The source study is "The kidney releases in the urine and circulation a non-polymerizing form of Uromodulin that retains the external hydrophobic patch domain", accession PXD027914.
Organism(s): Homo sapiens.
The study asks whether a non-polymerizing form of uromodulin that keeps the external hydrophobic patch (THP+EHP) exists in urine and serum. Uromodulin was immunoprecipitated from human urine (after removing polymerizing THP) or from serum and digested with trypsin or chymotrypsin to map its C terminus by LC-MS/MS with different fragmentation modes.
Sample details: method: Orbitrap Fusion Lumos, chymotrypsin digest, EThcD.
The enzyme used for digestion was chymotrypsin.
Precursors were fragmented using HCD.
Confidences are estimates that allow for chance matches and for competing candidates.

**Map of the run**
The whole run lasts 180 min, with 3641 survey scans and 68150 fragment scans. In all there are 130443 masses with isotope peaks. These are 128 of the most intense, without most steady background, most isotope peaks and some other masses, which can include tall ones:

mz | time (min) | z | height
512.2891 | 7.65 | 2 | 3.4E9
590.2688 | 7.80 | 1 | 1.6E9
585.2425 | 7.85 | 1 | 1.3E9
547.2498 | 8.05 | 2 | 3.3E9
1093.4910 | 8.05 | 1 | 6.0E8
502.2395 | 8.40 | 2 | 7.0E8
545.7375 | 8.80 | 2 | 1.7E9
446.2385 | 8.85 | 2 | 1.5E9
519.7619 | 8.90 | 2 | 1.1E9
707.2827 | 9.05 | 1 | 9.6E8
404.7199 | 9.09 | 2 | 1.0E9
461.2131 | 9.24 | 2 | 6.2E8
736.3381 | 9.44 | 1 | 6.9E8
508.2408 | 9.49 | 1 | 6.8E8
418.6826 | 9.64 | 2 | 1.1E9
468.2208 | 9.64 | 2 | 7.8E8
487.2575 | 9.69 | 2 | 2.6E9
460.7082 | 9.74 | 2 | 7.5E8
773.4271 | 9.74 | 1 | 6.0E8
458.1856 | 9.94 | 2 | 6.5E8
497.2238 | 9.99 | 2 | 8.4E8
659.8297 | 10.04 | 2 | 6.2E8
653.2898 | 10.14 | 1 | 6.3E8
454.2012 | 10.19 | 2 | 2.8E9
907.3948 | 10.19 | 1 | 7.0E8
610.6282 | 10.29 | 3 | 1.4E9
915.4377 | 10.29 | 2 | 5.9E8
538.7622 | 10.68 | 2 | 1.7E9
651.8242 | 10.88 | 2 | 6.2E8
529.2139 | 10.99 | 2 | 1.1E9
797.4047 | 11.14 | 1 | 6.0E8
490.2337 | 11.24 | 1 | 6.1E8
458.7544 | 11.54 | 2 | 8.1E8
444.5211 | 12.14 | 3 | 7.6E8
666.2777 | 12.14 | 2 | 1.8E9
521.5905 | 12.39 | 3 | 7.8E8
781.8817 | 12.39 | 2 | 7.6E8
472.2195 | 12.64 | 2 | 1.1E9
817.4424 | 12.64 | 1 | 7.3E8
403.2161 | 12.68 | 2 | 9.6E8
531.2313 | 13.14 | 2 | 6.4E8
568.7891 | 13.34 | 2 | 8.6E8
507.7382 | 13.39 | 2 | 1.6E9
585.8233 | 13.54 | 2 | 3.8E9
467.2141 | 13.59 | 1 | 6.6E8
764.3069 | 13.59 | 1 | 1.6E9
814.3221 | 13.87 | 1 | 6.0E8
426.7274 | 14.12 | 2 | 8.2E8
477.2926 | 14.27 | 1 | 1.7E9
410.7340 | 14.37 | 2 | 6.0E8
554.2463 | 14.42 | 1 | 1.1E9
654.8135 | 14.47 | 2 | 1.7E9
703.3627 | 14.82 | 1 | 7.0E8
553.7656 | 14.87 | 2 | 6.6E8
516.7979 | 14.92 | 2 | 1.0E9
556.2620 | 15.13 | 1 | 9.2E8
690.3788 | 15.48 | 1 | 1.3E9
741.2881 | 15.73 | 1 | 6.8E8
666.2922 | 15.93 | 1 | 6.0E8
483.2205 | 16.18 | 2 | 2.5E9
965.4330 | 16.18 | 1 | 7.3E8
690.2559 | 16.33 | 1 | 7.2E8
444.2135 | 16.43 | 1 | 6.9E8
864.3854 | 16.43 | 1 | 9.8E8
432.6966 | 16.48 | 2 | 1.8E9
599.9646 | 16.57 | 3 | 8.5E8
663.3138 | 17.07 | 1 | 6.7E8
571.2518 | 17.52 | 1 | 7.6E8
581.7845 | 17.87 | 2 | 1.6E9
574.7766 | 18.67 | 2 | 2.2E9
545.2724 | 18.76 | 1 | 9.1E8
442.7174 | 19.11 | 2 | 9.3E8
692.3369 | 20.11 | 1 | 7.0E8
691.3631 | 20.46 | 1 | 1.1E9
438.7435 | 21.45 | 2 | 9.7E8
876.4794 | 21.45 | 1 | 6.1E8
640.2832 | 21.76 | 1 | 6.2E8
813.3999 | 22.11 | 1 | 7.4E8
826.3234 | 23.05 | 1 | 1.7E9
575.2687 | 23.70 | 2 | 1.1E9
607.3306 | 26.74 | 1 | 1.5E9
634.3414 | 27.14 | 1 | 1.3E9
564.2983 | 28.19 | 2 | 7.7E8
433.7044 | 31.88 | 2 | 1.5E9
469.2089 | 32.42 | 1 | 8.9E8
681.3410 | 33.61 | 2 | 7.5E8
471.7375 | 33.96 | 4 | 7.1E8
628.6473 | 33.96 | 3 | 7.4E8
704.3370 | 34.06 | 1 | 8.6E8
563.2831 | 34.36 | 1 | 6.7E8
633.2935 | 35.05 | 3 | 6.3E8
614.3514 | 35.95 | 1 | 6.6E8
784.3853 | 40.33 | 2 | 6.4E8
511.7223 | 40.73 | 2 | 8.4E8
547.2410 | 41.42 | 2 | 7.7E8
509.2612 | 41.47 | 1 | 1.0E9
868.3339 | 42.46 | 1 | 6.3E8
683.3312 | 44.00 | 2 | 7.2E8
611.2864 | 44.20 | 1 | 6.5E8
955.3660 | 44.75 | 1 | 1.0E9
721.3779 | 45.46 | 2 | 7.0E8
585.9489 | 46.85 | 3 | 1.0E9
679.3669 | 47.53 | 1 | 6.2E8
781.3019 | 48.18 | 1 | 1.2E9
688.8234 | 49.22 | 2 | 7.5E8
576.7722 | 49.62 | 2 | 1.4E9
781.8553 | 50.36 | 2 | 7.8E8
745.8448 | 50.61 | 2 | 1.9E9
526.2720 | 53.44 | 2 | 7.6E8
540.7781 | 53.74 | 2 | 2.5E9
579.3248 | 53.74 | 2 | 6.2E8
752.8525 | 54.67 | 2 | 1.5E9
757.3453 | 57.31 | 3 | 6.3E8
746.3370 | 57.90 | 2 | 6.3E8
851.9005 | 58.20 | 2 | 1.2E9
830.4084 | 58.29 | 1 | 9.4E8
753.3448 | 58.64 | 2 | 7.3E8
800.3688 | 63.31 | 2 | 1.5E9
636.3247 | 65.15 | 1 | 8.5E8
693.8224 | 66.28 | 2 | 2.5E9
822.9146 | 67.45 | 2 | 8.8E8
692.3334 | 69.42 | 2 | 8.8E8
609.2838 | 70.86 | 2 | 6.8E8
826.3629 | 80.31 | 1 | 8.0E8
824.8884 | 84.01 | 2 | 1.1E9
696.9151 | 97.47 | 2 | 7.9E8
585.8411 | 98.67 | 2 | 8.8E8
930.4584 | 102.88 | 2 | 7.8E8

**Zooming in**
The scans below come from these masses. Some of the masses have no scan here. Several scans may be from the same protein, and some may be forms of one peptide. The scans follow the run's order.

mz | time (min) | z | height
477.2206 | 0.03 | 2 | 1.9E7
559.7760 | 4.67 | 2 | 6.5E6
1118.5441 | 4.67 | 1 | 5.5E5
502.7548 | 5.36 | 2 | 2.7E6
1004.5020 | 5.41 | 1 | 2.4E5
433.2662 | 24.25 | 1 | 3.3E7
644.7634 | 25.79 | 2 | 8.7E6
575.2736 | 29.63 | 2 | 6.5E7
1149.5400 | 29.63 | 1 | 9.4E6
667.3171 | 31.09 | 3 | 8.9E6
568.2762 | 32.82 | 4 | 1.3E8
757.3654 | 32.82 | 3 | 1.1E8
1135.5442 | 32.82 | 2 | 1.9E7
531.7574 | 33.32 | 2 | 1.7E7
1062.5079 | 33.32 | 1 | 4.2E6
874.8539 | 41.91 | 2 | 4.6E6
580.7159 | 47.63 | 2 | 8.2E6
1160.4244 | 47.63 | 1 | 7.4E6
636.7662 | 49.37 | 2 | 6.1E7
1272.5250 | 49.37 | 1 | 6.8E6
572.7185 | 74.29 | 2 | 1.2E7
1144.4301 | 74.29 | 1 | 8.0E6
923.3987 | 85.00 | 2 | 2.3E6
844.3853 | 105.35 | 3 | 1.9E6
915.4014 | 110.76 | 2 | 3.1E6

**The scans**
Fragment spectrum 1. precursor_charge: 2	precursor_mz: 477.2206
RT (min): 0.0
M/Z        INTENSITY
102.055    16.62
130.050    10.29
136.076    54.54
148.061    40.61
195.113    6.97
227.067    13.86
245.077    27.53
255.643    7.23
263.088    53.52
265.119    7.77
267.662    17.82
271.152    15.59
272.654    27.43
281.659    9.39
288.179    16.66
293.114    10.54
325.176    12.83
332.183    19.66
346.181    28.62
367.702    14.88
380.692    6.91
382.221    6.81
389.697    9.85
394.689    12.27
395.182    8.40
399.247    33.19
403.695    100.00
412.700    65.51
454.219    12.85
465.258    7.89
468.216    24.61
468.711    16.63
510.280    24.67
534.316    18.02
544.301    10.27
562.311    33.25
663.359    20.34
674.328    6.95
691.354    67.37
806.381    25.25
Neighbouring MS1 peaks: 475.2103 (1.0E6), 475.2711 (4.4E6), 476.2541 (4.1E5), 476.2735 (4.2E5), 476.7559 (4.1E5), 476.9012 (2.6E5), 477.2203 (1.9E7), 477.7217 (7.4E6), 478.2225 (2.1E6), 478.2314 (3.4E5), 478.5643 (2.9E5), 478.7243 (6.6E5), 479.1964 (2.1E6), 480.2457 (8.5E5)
Ranked matches:
1. RNKYEDE | 99%
From: Keratin, type II cytoskeletal 1 (KRT1, P04264) (or a close relative), a common contaminant
Peak identities: 148.06 = y1 | 263.09 = y2 | 271.15 = b2 | 399.25 = b3 | 562.31 = b4 | 281.66 = b4++ | 691.35 = b5 | 346.18 = b5++ | 806.38 = b6 | 403.70 = b6++ | 130.05 = y1-H2O | 245.08 = y2-H2O | 382.22 = b3-NH3 | 544.30 = b4-H2O | 272.65 = b4-H2O++ | 674.33 = b5-NH3 | 394.69 = b6-H2O++ | 395.18 = b6-NH3++ | 534.32 = a4 | 663.36 = a5 | 468.22 = precursor-H2O++ | 468.71 = precursor-NH3++ | 265.12 = int YE-CO | 293.11 = int YE | 102.06 = immonium E | 136.08 = immonium Y

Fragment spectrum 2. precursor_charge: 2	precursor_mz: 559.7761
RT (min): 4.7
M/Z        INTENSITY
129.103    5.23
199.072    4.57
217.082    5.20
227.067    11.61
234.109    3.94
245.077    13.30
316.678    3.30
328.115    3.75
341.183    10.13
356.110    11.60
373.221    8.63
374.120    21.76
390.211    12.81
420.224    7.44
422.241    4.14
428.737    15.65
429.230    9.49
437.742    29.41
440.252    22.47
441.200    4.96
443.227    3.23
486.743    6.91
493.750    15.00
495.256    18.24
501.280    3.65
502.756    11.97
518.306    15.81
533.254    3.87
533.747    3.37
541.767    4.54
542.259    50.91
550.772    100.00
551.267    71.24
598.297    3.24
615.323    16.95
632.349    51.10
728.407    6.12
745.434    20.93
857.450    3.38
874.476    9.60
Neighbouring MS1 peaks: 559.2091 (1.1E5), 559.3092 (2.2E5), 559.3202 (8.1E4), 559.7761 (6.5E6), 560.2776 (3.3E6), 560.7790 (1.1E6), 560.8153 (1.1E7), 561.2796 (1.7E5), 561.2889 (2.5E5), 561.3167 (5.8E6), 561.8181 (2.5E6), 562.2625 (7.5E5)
Ranked matches:
1. EDEINKRTN | 99%
From: Keratin, type II cytoskeletal 1 (KRT1, P04264) (or a close relative), a common contaminant
Peak identities: 234.11 = y2 | 390.21 = y3 | 518.31 = y4 | 632.35 = y5 | 316.68 = y5++ | 745.43 = y6 | 373.22 = y6++ | 874.48 = y7 | 437.74 = y7++ | 495.26 = y8++ | 245.08 = b2 | 374.12 = b3 | 443.23 = b7++ | 493.75 = b8++ | 501.28 = y4-NH3 | 615.32 = y5-NH3 | 728.41 = y6-NH3 | 857.45 = y7-NH3 | 428.74 = y7-H2O++ | 429.23 = y7-NH3++ | 486.74 = y8-NH3++ | 227.07 = b2-H2O | 356.11 = b3-H2O | 217.08 = a2 | 550.77 = precursor-H2O++ | 551.27 = precursor-NH3++

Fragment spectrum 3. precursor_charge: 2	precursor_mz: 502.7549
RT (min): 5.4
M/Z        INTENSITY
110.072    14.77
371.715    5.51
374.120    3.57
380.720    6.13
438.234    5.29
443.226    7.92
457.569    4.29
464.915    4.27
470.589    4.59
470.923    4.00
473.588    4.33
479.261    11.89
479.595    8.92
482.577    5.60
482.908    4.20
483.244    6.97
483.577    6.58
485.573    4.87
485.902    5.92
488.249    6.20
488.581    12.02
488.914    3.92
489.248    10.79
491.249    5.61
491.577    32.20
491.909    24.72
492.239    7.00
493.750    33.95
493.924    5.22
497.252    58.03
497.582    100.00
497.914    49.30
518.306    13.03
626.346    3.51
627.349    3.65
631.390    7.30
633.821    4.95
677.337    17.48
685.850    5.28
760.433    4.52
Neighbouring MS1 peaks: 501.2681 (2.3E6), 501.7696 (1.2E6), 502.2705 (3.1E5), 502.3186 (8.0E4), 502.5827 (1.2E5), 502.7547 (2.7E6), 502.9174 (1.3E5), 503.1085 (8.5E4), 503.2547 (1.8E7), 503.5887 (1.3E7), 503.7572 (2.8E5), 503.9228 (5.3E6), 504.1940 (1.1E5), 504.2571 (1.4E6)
Against scan 2, this peptide measures about 114.04 Da lighter. Shared peaks include scan 2's b3 and b7++. Shifted by that mass, divided by the ion's charge: that scan's y5 to 518.31 (y4 here), y6 to 631.39 (y5 here), y7 to 760.43 (y6 here), y7++ to 380.72 (y6++ here), y8++ to 438.23 (y7++ here).
Ranked matches:
1. EDEINKRT | 95%
From: Keratin, type II cytoskeletal 1 (KRT1, P04264) (or a close relative), a common contaminant
Peak identities: 518.31 = y4 | 631.39 = y5 | 760.43 = y6 | 380.72 = y6++ | 438.23 = y7++ | 374.12 = b3 | 443.23 = b7++ | 371.72 = y6-H2O++ | 493.75 = precursor-H2O++

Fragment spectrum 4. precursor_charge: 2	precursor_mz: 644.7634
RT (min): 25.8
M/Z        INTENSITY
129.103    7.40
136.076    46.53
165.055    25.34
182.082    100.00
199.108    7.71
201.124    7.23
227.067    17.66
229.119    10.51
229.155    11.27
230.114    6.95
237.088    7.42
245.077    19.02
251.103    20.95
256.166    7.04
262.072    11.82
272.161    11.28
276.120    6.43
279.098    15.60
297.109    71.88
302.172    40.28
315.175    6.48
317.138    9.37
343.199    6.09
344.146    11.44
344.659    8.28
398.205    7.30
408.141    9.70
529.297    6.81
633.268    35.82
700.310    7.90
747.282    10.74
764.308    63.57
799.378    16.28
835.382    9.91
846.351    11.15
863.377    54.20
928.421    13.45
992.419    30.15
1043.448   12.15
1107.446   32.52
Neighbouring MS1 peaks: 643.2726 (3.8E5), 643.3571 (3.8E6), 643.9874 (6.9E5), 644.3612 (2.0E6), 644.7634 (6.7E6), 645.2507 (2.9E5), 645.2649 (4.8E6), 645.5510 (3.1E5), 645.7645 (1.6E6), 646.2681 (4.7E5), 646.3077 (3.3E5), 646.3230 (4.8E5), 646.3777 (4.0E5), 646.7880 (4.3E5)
Ranked matches:
1. KNM[Oxidation]QDMVEDY | 99%
From: Keratin, type II cytoskeletal 1 (KRT1, P04264) (or a close relative), a common contaminant
Peak identities: 182.08 = y1 | 297.11 = y2 | 633.27 = b5 | 317.14 = b5++ | 764.31 = b6 | 863.38 = b7 | 992.42 = b8 | 1107.45 = b9 | 279.10 = y2-H2O | 408.14 = y3-H2O | 700.31 = b6-CH4SO | 747.28 = b6-NH3 | 799.38 = b7-CH4SO | 846.35 = b7-NH3 | 928.42 = b8-CH4SO | 1043.45 = b9-CH4SO | 835.38 = a7 | 201.12 = int VE-CO | 227.07 = int ED-H2O | 229.12 = int VE | 245.08 = int ED | 344.15 = int VED | 136.08 = immonium Y

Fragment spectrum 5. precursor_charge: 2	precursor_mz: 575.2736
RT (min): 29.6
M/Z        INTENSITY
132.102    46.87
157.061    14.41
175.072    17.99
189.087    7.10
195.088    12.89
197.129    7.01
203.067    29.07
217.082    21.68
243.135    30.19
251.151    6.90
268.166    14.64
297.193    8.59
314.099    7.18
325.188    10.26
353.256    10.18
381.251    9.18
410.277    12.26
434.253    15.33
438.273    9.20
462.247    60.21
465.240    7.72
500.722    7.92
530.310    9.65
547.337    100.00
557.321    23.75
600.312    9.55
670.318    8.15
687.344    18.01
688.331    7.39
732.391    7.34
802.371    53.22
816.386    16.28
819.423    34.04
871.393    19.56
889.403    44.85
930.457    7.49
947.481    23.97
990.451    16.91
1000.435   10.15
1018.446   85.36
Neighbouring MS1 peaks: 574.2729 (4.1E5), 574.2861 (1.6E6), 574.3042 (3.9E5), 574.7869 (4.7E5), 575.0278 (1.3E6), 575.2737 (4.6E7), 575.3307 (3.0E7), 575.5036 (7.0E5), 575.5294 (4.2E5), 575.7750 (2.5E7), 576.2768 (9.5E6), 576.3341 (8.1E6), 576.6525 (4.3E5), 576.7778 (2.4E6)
Ranked matches:
1. SDQSRLDSEL | 99%
From: Keratin, type II cytoskeletal 1 (KRT1, P04264) (or a close relative), a common contaminant
Peak identities: 132.10 = y1 | 732.39 = y6 | 819.42 = y7 | 947.48 = y8 | 203.07 = b2 | 687.34 = b6 | 802.37 = b7 | 889.40 = b8 | 1018.45 = b9 | 243.14 = y2-H2O | 930.46 = y8-NH3 | 465.24 = y8-H2O++ | 314.10 = b3-NH3 | 670.32 = b6-NH3 | 871.39 = b8-H2O | 1000.44 = b9-H2O | 500.72 = b9-H2O++ | 175.07 = a2 | 990.45 = a9 | 189.09 = int SE-CO | 217.08 = int SE

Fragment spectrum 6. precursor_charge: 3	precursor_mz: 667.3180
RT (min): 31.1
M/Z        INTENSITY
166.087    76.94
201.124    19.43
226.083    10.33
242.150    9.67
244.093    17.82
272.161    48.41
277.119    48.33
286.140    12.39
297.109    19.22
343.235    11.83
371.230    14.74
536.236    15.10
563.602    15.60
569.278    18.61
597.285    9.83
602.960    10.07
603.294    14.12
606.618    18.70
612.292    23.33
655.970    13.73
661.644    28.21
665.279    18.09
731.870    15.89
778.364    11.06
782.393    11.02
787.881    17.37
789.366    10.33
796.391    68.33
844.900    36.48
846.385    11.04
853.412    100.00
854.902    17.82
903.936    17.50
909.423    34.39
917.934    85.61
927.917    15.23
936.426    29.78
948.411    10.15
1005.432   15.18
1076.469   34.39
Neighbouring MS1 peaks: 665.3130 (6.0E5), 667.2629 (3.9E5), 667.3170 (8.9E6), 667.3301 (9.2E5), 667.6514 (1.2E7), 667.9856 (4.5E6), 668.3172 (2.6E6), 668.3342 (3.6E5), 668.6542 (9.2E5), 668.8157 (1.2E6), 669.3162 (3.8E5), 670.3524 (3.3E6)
Ranked matches:
1. KYEDEINKRTNAENEF | 99%
From: Keratin, type II cytoskeletal 1 (KRT1, P04264) (or a close relative), a common contaminant
Peak identities: 166.09 = y1 | 854.90 = y14++ | 936.43 = y15++ | 536.24 = b4 | 665.28 = b5 | 778.36 = b6 | 731.87 = b12++ | 796.39 = b13++ | 853.41 = b14++ | 917.93 = b15++ | 277.12 = y2-H2O | 846.39 = y14-NH3++ | 927.92 = y15-NH3++ | 787.88 = b13-NH3++ | 844.90 = b14-NH3++ | 909.42 = b15-NH3++ | 661.64 = precursor-NH3+++ | 226.08 = int EN-H2O | 244.09 = int EN

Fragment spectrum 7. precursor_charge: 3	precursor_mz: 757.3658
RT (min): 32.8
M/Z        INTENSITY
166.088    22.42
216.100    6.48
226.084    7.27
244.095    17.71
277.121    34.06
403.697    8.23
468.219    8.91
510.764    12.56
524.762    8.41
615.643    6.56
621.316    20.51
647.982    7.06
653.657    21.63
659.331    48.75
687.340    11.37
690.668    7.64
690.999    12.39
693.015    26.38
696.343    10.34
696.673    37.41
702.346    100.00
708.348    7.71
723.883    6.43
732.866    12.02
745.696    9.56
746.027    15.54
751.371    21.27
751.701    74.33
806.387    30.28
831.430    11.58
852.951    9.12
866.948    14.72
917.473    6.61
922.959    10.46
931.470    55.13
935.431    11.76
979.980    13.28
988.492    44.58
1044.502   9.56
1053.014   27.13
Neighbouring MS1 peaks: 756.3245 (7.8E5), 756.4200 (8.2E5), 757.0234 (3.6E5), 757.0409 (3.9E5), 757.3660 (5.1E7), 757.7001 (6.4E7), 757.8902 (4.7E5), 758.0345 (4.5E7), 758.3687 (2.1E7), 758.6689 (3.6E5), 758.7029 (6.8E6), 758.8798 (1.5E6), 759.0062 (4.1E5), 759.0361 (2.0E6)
Relative to scan 6, this peptide measures about 270.14 Da heavier. Recurring here: that scan's y1. Shifted by that mass, divided by the ion's charge: scan 6's b4 to 806.39 (b6 here), b5 to 935.43 (b7 here), b12++ to 866.95 (b14++ here), b13++ to 931.47 (b15++ here), b14++ to 988.49 (b16++ here).
Ranked matches:
1. RNKYEDEINKRTNAENEF | 99%
From: Keratin, type II cytoskeletal 1 (KRT1, P04264) (or a close relative), a common contaminant
Peak identities: 166.09 = y1 | 732.87 = y12++ | 806.39 = b6 | 403.70 = b6++ | 935.43 = b7 | 468.22 = b7++ | 524.76 = b8++ | 723.88 = b11++ | 831.43 = b13++ | 866.95 = b14++ | 931.47 = b15++ | 988.49 = b16++ | 1053.01 = b17++ | 277.12 = y2-H2O | 659.33 = y11-H2O++ | 922.96 = b15-NH3++ | 979.98 = b16-NH3++ | 1044.50 = b17-NH3++ | 751.37 = precursor-H2O+++ | 751.70 = precursor-NH3+++ | 216.10 = int TN | 226.08 = int EN-H2O | 244.10 = int EN

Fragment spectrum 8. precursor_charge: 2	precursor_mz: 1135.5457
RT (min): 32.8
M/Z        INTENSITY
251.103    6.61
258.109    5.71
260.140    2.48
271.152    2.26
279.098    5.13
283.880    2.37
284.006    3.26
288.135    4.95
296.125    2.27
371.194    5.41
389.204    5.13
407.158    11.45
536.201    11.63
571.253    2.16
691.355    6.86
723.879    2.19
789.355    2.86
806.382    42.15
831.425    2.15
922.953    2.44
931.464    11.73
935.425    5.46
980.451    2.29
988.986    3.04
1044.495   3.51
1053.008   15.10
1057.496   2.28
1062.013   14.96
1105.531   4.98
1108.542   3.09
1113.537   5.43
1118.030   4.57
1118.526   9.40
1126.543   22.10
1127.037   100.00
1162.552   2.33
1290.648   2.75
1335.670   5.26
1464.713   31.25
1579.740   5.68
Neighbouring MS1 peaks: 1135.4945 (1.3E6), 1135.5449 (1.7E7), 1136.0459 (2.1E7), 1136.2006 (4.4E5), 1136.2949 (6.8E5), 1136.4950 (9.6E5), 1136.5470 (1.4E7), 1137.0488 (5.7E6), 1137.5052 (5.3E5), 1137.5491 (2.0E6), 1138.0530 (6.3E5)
The same neutral mass as scan 7, at another charge and at about the same time. Shared peaks include that scan's b6, b7, b11++, b13++, b15++ and b17++.
Ranked matches:
1. RNKYEDEINKRTNAENEF | 99%
From: Keratin, type II cytoskeletal 1 (KRT1, P04264) (or a close relative), a common contaminant
Peak identities: 980.45 = y8 | 1108.54 = y9 | 1335.67 = y11 | 1464.71 = y12 | 1579.74 = y13 | 1057.50 = y17++ | 271.15 = b2 | 691.36 = b5 | 806.38 = b6 | 935.43 = b7 | 1162.55 = b9 | 1290.65 = b10 | 723.88 = b11++ | 831.43 = b13++ | 931.46 = b15++ | 1053.01 = b17++ | 789.36 = b6-NH3 | 922.95 = b15-NH3++ | 1044.50 = b17-NH3++ | 1126.54 = precursor-H2O++ | 1127.04 = precursor-NH3++

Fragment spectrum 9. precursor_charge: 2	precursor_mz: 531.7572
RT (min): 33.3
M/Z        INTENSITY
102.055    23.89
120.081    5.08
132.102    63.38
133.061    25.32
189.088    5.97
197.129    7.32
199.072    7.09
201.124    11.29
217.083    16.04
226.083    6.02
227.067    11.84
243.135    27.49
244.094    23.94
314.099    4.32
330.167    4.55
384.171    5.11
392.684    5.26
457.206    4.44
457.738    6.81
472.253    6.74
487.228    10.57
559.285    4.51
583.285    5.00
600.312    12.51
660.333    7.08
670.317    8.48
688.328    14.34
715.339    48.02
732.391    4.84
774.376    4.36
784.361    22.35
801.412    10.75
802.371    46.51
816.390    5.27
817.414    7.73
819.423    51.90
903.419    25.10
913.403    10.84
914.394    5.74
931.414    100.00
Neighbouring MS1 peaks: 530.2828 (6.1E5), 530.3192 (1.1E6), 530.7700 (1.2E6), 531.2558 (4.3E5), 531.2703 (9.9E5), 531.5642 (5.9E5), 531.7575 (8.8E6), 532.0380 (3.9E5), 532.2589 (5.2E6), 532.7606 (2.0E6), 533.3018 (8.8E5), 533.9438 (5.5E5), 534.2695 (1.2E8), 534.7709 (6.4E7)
Relative to scan 5, the neutral mass is about 87.03 Da lighter. Shared peaks include that scan's y1, y6 and y7. Shifted by that mass: scan 5's b6 to 600.31 (b5 here), b7 to 715.34 (b6 here), b8 to 802.37 (b7 here), b9 to 931.41 (b8 here).
Ranked matches:
1. DQSRLDSEL | 99%
From: Keratin, type II cytoskeletal 1 (KRT1, P04264) (or a close relative), a common contaminant
Peak identities: 132.10 = y1 | 732.39 = y6 | 819.42 = y7 | 244.09 = b2 | 487.23 = b4 | 600.31 = b5 | 715.34 = b6 | 802.37 = b7 | 931.41 = b8 | 243.14 = y2-H2O | 330.17 = y3-H2O | 801.41 = y7-H2O | 226.08 = b2-H2O | 227.07 = b2-NH3 | 314.10 = b3-NH3 | 583.29 = b5-NH3 | 784.36 = b7-H2O | 392.68 = b7-H2O++ | 913.40 = b8-H2O | 914.39 = b8-NH3 | 457.21 = b8-H2O++ | 774.38 = a7 | 903.42 = a8 | 189.09 = int SE-CO | 199.07 = int SE-H2O | 217.08 = int SE | 472.25 = int SRLD | 102.06 = immonium E

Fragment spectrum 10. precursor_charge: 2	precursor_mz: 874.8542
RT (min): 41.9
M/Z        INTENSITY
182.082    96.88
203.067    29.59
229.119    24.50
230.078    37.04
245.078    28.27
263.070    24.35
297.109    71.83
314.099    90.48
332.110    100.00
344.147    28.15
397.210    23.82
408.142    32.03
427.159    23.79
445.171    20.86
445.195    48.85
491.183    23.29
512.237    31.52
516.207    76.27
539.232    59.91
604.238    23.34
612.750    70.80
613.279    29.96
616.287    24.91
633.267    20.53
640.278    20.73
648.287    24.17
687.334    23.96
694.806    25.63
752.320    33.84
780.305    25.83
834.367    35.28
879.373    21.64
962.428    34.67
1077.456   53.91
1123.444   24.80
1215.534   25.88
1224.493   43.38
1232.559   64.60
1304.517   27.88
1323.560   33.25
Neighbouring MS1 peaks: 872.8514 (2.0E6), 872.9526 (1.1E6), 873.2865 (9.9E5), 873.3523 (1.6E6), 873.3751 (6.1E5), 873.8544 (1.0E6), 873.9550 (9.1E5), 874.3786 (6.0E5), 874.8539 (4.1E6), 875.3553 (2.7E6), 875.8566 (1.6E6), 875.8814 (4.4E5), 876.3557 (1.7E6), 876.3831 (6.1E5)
Compared with scan 4, this peptide measures about 460.18 Da heavier. The peaks in common include scan 4's y1 and y2. Moved by the same mass: that scan's b6 to 1224.49 (b10 here), b7 to 1323.56 (b11 here).
Ranked matches:
1. DSELKNM[Oxidation]QDM[Oxidation]VEDY | 99%
From: Keratin, type II cytoskeletal 1 (KRT1, P04264) (or a close relative), a common contaminant
Peak identities: 182.08 = y1 | 297.11 = y2 | 1304.52 = y10 | 203.07 = b2 | 332.11 = b3 | 445.20 = b4 | 687.33 = b6 | 834.37 = b7 | 962.43 = b8 | 1077.46 = b9 | 539.23 = b9++ | 1224.49 = b10 | 612.75 = b10++ | 1323.56 = b11 | 408.14 = y3-H2O | 314.10 = b3-H2O | 604.24 = b10-NH3++ | 229.12 = int VE | 245.08 = int ED | 263.07 = int DM[Oxidation] | 344.15 = int VED | 491.18 = int DM[Oxidation]VE

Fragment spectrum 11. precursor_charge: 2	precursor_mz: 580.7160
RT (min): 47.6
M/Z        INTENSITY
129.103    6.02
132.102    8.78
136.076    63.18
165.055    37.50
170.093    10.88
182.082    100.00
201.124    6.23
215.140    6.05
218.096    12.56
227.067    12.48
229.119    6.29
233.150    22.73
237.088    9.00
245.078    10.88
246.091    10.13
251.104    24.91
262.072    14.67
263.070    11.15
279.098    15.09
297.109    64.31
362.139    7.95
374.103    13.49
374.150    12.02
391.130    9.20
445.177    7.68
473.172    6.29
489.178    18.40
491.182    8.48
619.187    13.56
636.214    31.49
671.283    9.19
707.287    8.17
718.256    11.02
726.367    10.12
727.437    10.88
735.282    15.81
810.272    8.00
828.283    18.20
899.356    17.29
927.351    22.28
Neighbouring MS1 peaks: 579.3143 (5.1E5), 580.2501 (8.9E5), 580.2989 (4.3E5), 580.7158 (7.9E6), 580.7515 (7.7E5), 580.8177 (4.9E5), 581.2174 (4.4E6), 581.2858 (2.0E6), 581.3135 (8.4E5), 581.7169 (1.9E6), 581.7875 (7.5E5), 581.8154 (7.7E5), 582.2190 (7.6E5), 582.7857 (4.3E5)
Compared with scan 4, this peptide measures about 128.09 Da lighter. Shared peaks include scan 4's y1 and y2. Shifted by that mass: that scan's b6 to 636.21 (b5 here), b7 to 735.28 (b6 here).
Ranked matches:
1. NMQDM[Oxidation]VEDY | 99%
From: Keratin, type II cytoskeletal 1 (KRT1, P04264) (or a close relative), a common contaminant
Peak identities: 182.08 = y1 | 297.11 = y2 | 246.09 = b2 | 374.15 = b3 | 489.18 = b4 | 636.21 = b5 | 735.28 = b6 | 279.10 = y2-H2O | 619.19 = b5-NH3 | 671.28 = b6-CH4SO | 718.26 = b6-NH3 | 218.10 = a2 | 707.29 = a6 | 201.12 = int VE-CO | 227.07 = int ED-H2O | 229.12 = int VE | 245.08 = int ED | 263.07 = int DM[Oxidation] | 362.14 = int DM[Oxidation]V | 391.13 = int QDM[Oxidation] | 491.18 = int DM[Oxidation]VE | 136.08 = immonium Y

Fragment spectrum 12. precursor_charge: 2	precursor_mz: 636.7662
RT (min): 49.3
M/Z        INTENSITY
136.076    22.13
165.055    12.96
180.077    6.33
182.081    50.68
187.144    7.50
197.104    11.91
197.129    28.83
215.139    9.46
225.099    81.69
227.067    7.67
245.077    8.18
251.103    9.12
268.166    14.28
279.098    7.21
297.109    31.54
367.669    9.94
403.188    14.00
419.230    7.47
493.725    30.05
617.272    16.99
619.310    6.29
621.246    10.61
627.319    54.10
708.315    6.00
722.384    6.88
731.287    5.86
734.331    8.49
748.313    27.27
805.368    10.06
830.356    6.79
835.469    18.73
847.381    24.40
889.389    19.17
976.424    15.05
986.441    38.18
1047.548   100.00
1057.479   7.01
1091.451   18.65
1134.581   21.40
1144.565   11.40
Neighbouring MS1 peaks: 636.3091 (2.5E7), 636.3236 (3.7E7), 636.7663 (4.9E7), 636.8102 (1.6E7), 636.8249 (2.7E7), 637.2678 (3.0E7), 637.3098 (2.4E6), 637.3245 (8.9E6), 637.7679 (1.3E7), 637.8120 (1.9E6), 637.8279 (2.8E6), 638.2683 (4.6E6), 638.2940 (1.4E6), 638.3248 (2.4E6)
Against scan 4, the neutral mass is about 15.99 Da lighter. Recurring here: scan 4's y1 and y2. Moved by the same mass: scan 4's b5 to 617.27, b6 to 748.31, b7 to 847.38, b8 to 976.42, b9 to 1091.45.
Ranked matches:
1. KNMQDMVEDY | 99%
From: Keratin, type II cytoskeletal 1 (KRT1, P04264) (or a close relative), a common contaminant
Peak identities: 182.08 = y1 | 297.11 = y2 | 617.27 = b5 | 748.31 = b6 | 847.38 = b7 | 976.42 = b8 | 1091.45 = b9 | 279.10 = y2-H2O | 731.29 = b6-NH3 | 830.36 = b7-NH3 | 136.08 = immonium Y

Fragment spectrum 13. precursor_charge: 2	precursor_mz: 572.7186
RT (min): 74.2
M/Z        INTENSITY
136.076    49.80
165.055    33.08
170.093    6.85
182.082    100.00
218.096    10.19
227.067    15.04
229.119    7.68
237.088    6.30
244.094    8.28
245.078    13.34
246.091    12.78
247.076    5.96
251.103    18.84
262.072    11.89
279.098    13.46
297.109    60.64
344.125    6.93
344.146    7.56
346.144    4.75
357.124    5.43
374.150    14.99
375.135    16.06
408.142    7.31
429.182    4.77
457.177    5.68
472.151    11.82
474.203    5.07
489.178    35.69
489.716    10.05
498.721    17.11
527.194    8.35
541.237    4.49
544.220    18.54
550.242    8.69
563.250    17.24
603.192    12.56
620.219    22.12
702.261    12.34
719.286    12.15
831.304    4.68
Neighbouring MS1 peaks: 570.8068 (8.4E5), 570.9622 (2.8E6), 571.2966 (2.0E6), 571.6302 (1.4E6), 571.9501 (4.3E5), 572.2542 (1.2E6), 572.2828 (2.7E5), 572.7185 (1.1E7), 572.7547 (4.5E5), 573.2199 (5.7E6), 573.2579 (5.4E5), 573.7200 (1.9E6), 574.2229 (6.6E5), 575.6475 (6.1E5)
Relative to scan 11, the neutral mass is about 15.99 Da lighter. Recurring here: scan 11's b2, b3, b4, y1 and y2. Moved by the same mass: that scan's b5 to 620.22, b6 to 719.29.
Ranked matches:
1. NMQDMVEDY | 99%
From: Keratin, type II cytoskeletal 1 (KRT1, P04264) (or a close relative), a common contaminant
Peak identities: 182.08 = y1 | 297.11 = y2 | 246.09 = b2 | 374.15 = b3 | 489.18 = b4 | 620.22 = b5 | 719.29 = b6 | 279.10 = y2-H2O | 408.14 = y3-H2O | 357.12 = b3-NH3 | 472.15 = b4-NH3 | 603.19 = b5-NH3 | 702.26 = b6-NH3 | 831.30 = b7-NH3 | 218.10 = a2 | 227.07 = int ED-H2O | 229.12 = int VE | 244.09 = int QD | 245.08 = int ED | 247.08 = int DM | 344.15 = int VED | 346.14 = int DMV | 375.14 = int MQD | 474.20 = int QDMV | 136.08 = immonium Y

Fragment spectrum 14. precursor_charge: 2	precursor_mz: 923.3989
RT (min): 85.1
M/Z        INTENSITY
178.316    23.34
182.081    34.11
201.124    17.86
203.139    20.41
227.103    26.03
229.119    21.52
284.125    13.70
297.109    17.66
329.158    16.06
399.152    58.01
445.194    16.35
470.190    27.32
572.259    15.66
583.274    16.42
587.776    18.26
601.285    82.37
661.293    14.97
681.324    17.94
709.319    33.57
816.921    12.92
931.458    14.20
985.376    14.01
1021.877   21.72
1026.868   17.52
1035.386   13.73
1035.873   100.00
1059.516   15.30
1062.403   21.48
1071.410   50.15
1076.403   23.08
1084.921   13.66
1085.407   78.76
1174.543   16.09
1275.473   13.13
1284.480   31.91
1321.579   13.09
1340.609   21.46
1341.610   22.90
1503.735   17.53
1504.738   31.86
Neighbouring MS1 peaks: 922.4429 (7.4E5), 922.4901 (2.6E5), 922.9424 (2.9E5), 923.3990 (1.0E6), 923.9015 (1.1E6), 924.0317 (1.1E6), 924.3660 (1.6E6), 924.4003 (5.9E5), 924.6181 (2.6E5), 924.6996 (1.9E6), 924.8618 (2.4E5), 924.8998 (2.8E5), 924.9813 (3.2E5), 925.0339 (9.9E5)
Relative to scan 10, this peptide measures about 97.09 Da heavier. Shared peaks include scan 10's y1 and y2. Moved by the same mass, divided by the ion's charge: that scan's b7 to 931.46 (b8 here), b8 to 1059.52 (b9 here), b9 to 1174.54 (b10 here), b9++ to 587.78 (b10++ here), b10 to 1321.58 (b11 here).
Ranked matches:
1. LDSELKNMQDM[Oxidation]VEDY | 99%
From: Keratin, type II cytoskeletal 1 (KRT1, P04264) (or a close relative), a common contaminant
Peak identities: 182.08 = y1 | 297.11 = y2 | 229.12 = b2 | 445.19 = b4 | 931.46 = b8 | 1059.52 = b9 | 1174.54 = b10 | 587.78 = b10++ | 1321.58 = b11 | 661.29 = b11++ | 201.12 = a2

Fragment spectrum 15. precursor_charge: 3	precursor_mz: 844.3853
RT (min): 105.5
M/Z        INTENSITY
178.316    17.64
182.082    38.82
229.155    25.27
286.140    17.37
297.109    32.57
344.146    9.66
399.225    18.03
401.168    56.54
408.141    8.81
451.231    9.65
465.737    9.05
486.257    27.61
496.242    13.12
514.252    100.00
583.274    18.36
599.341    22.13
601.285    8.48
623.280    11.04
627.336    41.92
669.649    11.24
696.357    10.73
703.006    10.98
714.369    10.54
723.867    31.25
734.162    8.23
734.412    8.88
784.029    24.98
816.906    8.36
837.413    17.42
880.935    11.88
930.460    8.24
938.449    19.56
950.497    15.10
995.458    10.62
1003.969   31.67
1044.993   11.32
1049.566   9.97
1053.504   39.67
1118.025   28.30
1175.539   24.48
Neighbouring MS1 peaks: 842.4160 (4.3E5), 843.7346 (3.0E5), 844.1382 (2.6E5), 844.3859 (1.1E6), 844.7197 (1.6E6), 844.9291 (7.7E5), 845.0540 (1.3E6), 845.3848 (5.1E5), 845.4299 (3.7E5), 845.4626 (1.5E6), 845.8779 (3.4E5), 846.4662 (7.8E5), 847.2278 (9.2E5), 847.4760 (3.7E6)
Compared with scan 14, this peptide measures about 685.35 Da heavier. The peaks in common include that scan's y1 and y2. Shifted by that mass, divided by the ion's charge: that scan's b11++ to 1003.97 (b17++ here).
Ranked matches:
1. KSDQSRLDSELKNMQDMVEDY | 90%
From: Keratin, type II cytoskeletal 1 (KRT1, P04264) (or a close relative), a common contaminant
Peak identities: 182.08 = y1 | 297.11 = y2 | 930.46 = b8 | 465.74 = b8++ | 816.91 = b14++ | 880.94 = b15++ | 938.45 = b16++ | 1003.97 = b17++ | 1053.50 = b18++ | 1118.03 = b19++ | 1175.54 = b20++ | 408.14 = y3-H2O | 995.46 = b17-NH3++ | 1044.99 = b18-NH3++ | 344.15 = int VED

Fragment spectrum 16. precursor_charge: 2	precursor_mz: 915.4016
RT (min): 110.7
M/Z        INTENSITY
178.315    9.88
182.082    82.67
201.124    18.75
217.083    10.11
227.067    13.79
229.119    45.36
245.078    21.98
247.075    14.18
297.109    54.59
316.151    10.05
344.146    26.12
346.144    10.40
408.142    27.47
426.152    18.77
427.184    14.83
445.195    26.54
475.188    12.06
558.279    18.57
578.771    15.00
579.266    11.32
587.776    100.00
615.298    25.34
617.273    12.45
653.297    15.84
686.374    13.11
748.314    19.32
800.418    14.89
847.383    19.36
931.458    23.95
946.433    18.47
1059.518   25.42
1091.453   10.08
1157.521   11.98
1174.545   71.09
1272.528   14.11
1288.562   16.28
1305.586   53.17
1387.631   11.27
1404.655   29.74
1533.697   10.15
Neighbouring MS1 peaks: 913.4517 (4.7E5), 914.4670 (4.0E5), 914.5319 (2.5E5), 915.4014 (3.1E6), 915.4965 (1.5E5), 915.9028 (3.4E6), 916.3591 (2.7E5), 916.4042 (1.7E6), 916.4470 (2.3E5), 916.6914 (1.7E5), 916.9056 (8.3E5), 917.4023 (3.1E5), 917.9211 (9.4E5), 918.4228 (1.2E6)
Compared with scan 14, this peptide measures about 15.99 Da lighter. The peaks in common include that scan's b2, b4, b8, b9, b10, b10++, y1 and y2. Moved by the same mass, divided by the ion's charge: scan 14's b11 to 1305.59, b11++ to 653.30.
Ranked matches:
1. LDSELKNMQDMVEDY | 99%
From: Keratin, type II cytoskeletal 1 (KRT1, P04264) (or a close relative), a common contaminant
Peak identities: 182.08 = y1 | 297.11 = y2 | 426.15 = y3 | 1272.53 = y10 | 229.12 = b2 | 316.15 = b3 | 445.20 = b4 | 558.28 = b5 | 686.37 = b6 | 800.42 = b7 | 931.46 = b8 | 1059.52 = b9 | 1174.55 = b10 | 587.78 = b10++ | 1305.59 = b11 | 653.30 = b11++ | 1404.66 = b12 | 1533.70 = b13 | 408.14 = y3-H2O | 427.18 = b4-H2O | 1157.52 = b10-NH3 | 578.77 = b10-H2O++ | 579.27 = b10-NH3++ | 1288.56 = b11-NH3 | 1387.63 = b12-NH3 | 201.12 = a2 | 217.08 = int SE | 227.07 = int ED-H2O | 245.08 = int ED | 247.08 = int DM | 344.15 = int VED | 346.14 = int DMV | 475.19 = int DMVE

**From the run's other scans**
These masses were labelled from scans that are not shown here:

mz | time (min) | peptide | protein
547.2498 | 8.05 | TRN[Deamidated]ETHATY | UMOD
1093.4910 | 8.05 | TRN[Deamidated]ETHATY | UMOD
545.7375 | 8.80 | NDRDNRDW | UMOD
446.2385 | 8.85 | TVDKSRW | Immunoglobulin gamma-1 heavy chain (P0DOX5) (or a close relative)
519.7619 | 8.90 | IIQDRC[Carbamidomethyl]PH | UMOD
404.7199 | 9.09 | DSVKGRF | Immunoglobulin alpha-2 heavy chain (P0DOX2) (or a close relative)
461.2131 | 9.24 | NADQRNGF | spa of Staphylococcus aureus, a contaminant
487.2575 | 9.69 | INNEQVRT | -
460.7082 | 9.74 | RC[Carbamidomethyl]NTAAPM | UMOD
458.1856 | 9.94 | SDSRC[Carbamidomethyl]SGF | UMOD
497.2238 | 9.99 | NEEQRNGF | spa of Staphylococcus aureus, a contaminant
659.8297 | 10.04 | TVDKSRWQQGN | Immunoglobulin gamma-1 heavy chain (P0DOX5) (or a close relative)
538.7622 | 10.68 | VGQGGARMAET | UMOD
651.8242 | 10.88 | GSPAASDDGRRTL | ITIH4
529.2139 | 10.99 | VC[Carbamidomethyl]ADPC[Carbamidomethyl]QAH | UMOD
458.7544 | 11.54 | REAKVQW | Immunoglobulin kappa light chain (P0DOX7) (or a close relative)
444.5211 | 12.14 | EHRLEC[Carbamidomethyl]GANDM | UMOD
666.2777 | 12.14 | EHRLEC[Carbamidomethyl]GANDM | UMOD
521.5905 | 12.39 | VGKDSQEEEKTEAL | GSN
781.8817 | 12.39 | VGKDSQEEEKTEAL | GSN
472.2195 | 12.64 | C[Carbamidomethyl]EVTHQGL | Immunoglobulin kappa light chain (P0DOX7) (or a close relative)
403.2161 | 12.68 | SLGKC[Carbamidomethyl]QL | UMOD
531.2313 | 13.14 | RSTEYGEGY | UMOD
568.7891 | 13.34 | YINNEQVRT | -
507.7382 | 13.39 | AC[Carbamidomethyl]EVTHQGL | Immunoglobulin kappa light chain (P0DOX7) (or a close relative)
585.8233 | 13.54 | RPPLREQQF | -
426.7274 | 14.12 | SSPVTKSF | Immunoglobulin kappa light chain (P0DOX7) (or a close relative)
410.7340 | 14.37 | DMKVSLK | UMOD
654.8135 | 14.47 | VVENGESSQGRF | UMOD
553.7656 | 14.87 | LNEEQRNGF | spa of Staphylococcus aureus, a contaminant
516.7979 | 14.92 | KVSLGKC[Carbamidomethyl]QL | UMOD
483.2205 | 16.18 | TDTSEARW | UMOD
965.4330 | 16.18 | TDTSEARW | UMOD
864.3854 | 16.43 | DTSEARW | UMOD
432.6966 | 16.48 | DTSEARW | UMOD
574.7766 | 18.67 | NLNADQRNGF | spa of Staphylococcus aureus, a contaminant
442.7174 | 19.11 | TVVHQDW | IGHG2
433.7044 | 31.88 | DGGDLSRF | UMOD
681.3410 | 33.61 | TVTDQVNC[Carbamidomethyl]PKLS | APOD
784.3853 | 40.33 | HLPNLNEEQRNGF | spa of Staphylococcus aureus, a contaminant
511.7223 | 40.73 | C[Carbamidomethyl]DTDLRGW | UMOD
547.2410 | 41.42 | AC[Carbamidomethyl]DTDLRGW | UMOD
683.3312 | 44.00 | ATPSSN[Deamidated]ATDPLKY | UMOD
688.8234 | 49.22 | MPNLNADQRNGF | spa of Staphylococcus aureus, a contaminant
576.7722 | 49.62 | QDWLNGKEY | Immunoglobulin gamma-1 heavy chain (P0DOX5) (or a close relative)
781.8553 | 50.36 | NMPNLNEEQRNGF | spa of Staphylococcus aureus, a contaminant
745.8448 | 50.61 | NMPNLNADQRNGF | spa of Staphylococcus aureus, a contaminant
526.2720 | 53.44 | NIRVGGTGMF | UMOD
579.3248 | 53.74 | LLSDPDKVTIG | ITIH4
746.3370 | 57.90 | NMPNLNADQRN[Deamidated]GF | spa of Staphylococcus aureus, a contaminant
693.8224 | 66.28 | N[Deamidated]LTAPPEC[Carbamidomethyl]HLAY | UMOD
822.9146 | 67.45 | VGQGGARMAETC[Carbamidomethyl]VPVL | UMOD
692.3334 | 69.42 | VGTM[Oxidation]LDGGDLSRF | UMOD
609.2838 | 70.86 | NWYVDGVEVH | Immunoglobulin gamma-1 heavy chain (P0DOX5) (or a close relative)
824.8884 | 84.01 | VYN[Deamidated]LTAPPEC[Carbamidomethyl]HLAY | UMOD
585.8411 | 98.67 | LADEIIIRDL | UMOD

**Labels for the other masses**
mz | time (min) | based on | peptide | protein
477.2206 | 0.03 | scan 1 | RNKYEDE | KRT1 (or a close relative), a contaminant
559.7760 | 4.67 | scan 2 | EDEINKRTN | KRT1 (or a close relative), a contaminant
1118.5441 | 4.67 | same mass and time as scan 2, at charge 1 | EDEINKRTN | KRT1 (or a close relative), a contaminant
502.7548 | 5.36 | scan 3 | EDEINKRT | KRT1 (or a close relative), a contaminant
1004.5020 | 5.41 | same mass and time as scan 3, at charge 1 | EDEINKRT | KRT1 (or a close relative), a contaminant
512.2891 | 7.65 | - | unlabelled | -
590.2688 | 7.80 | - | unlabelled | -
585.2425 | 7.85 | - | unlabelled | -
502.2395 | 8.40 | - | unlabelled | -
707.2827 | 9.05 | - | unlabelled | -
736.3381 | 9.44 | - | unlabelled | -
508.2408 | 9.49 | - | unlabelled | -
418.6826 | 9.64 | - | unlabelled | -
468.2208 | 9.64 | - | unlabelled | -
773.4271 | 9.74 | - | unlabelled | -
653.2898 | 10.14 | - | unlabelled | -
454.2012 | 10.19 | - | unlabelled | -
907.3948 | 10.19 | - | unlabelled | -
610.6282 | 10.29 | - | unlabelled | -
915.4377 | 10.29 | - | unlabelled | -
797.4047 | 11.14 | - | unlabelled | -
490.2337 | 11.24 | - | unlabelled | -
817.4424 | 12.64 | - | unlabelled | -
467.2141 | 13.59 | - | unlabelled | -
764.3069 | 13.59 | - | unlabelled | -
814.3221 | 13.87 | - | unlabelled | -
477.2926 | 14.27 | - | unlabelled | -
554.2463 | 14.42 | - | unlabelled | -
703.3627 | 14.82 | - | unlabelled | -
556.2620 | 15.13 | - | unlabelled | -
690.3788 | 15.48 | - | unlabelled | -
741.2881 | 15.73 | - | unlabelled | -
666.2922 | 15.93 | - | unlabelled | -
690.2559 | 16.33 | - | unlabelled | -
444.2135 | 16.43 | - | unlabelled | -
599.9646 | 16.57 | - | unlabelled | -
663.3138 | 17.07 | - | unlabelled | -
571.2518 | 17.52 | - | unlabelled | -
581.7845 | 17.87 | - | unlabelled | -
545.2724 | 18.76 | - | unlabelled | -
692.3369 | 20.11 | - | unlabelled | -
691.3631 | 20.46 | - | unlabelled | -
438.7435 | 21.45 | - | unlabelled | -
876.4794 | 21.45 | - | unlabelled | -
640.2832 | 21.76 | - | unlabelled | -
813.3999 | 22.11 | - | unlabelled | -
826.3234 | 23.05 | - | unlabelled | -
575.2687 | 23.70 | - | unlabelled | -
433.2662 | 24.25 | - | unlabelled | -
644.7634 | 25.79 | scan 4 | KNM[Oxidation]QDMVEDY | KRT1 (or a close relative), a contaminant
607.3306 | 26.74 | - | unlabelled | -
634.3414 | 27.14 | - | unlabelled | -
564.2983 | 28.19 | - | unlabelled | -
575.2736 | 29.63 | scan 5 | SDQSRLDSEL | KRT1 (or a close relative), a contaminant
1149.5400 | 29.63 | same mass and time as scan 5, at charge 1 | SDQSRLDSEL | KRT1 (or a close relative), a contaminant
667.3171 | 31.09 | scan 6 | KYEDEINKRTNAENEF | KRT1 (or a close relative), a contaminant
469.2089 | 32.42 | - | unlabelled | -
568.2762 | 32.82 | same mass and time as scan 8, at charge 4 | RNKYEDEINKRTNAENEF | KRT1 (or a close relative), a contaminant
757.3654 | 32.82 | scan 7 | RNKYEDEINKRTNAENEF | KRT1 (or a close relative), a contaminant
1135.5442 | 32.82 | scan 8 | RNKYEDEINKRTNAENEF | KRT1 (or a close relative), a contaminant
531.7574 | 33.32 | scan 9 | DQSRLDSEL | KRT1 (or a close relative), a contaminant
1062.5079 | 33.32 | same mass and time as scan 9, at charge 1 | DQSRLDSEL | KRT1 (or a close relative), a contaminant
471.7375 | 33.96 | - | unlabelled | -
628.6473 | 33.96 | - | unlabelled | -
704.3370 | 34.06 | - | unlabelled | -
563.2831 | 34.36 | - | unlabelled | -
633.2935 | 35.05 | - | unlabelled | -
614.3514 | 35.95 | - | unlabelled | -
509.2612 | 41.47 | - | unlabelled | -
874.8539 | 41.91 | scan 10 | DSELKNM[Oxidation]QDM[Oxidation]VEDY | KRT1 (or a close relative), a contaminant
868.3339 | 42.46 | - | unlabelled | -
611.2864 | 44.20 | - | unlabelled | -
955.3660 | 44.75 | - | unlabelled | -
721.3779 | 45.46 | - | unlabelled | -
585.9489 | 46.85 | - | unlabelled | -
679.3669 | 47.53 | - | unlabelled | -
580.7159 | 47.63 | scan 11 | NMQDM[Oxidation]VEDY | KRT1 (or a close relative), a contaminant
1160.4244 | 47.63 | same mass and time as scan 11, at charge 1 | NMQDM[Oxidation]VEDY | KRT1 (or a close relative), a contaminant
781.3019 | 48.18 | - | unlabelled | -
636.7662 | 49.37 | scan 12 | KNMQDMVEDY | KRT1 (or a close relative), a contaminant
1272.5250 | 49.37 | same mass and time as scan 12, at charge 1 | KNMQDMVEDY | KRT1 (or a close relative), a contaminant
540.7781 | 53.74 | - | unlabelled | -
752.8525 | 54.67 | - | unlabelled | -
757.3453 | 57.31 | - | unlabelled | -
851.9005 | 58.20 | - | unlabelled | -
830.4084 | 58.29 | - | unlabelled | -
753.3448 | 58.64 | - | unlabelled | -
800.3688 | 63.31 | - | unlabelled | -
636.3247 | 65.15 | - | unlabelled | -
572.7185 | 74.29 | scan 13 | NMQDMVEDY | KRT1 (or a close relative), a contaminant
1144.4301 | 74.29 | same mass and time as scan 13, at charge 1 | NMQDMVEDY | KRT1 (or a close relative), a contaminant
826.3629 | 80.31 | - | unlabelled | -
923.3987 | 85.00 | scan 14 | LDSELKNMQDM[Oxidation]VEDY | KRT1 (or a close relative), a contaminant
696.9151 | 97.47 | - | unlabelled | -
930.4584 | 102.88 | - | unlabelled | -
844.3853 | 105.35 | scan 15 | KSDQSRLDSELKNMQDMVEDY | KRT1 (or a close relative), a contaminant
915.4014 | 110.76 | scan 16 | LDSELKNMQDMVEDY | KRT1 (or a close relative), a contaminant

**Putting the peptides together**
- Scans 1, 2, 3, 4, 5, 6, 7, 8, 9, 10, 11, 12, 13, 14, 15 and 16: 12 peptides of Keratin, type II cytoskeletal 1 (KRT1, P04264), a common contaminant. These scans cover residues 246-284 of its 644 residues. 1 of the peptides could also come from a close relative.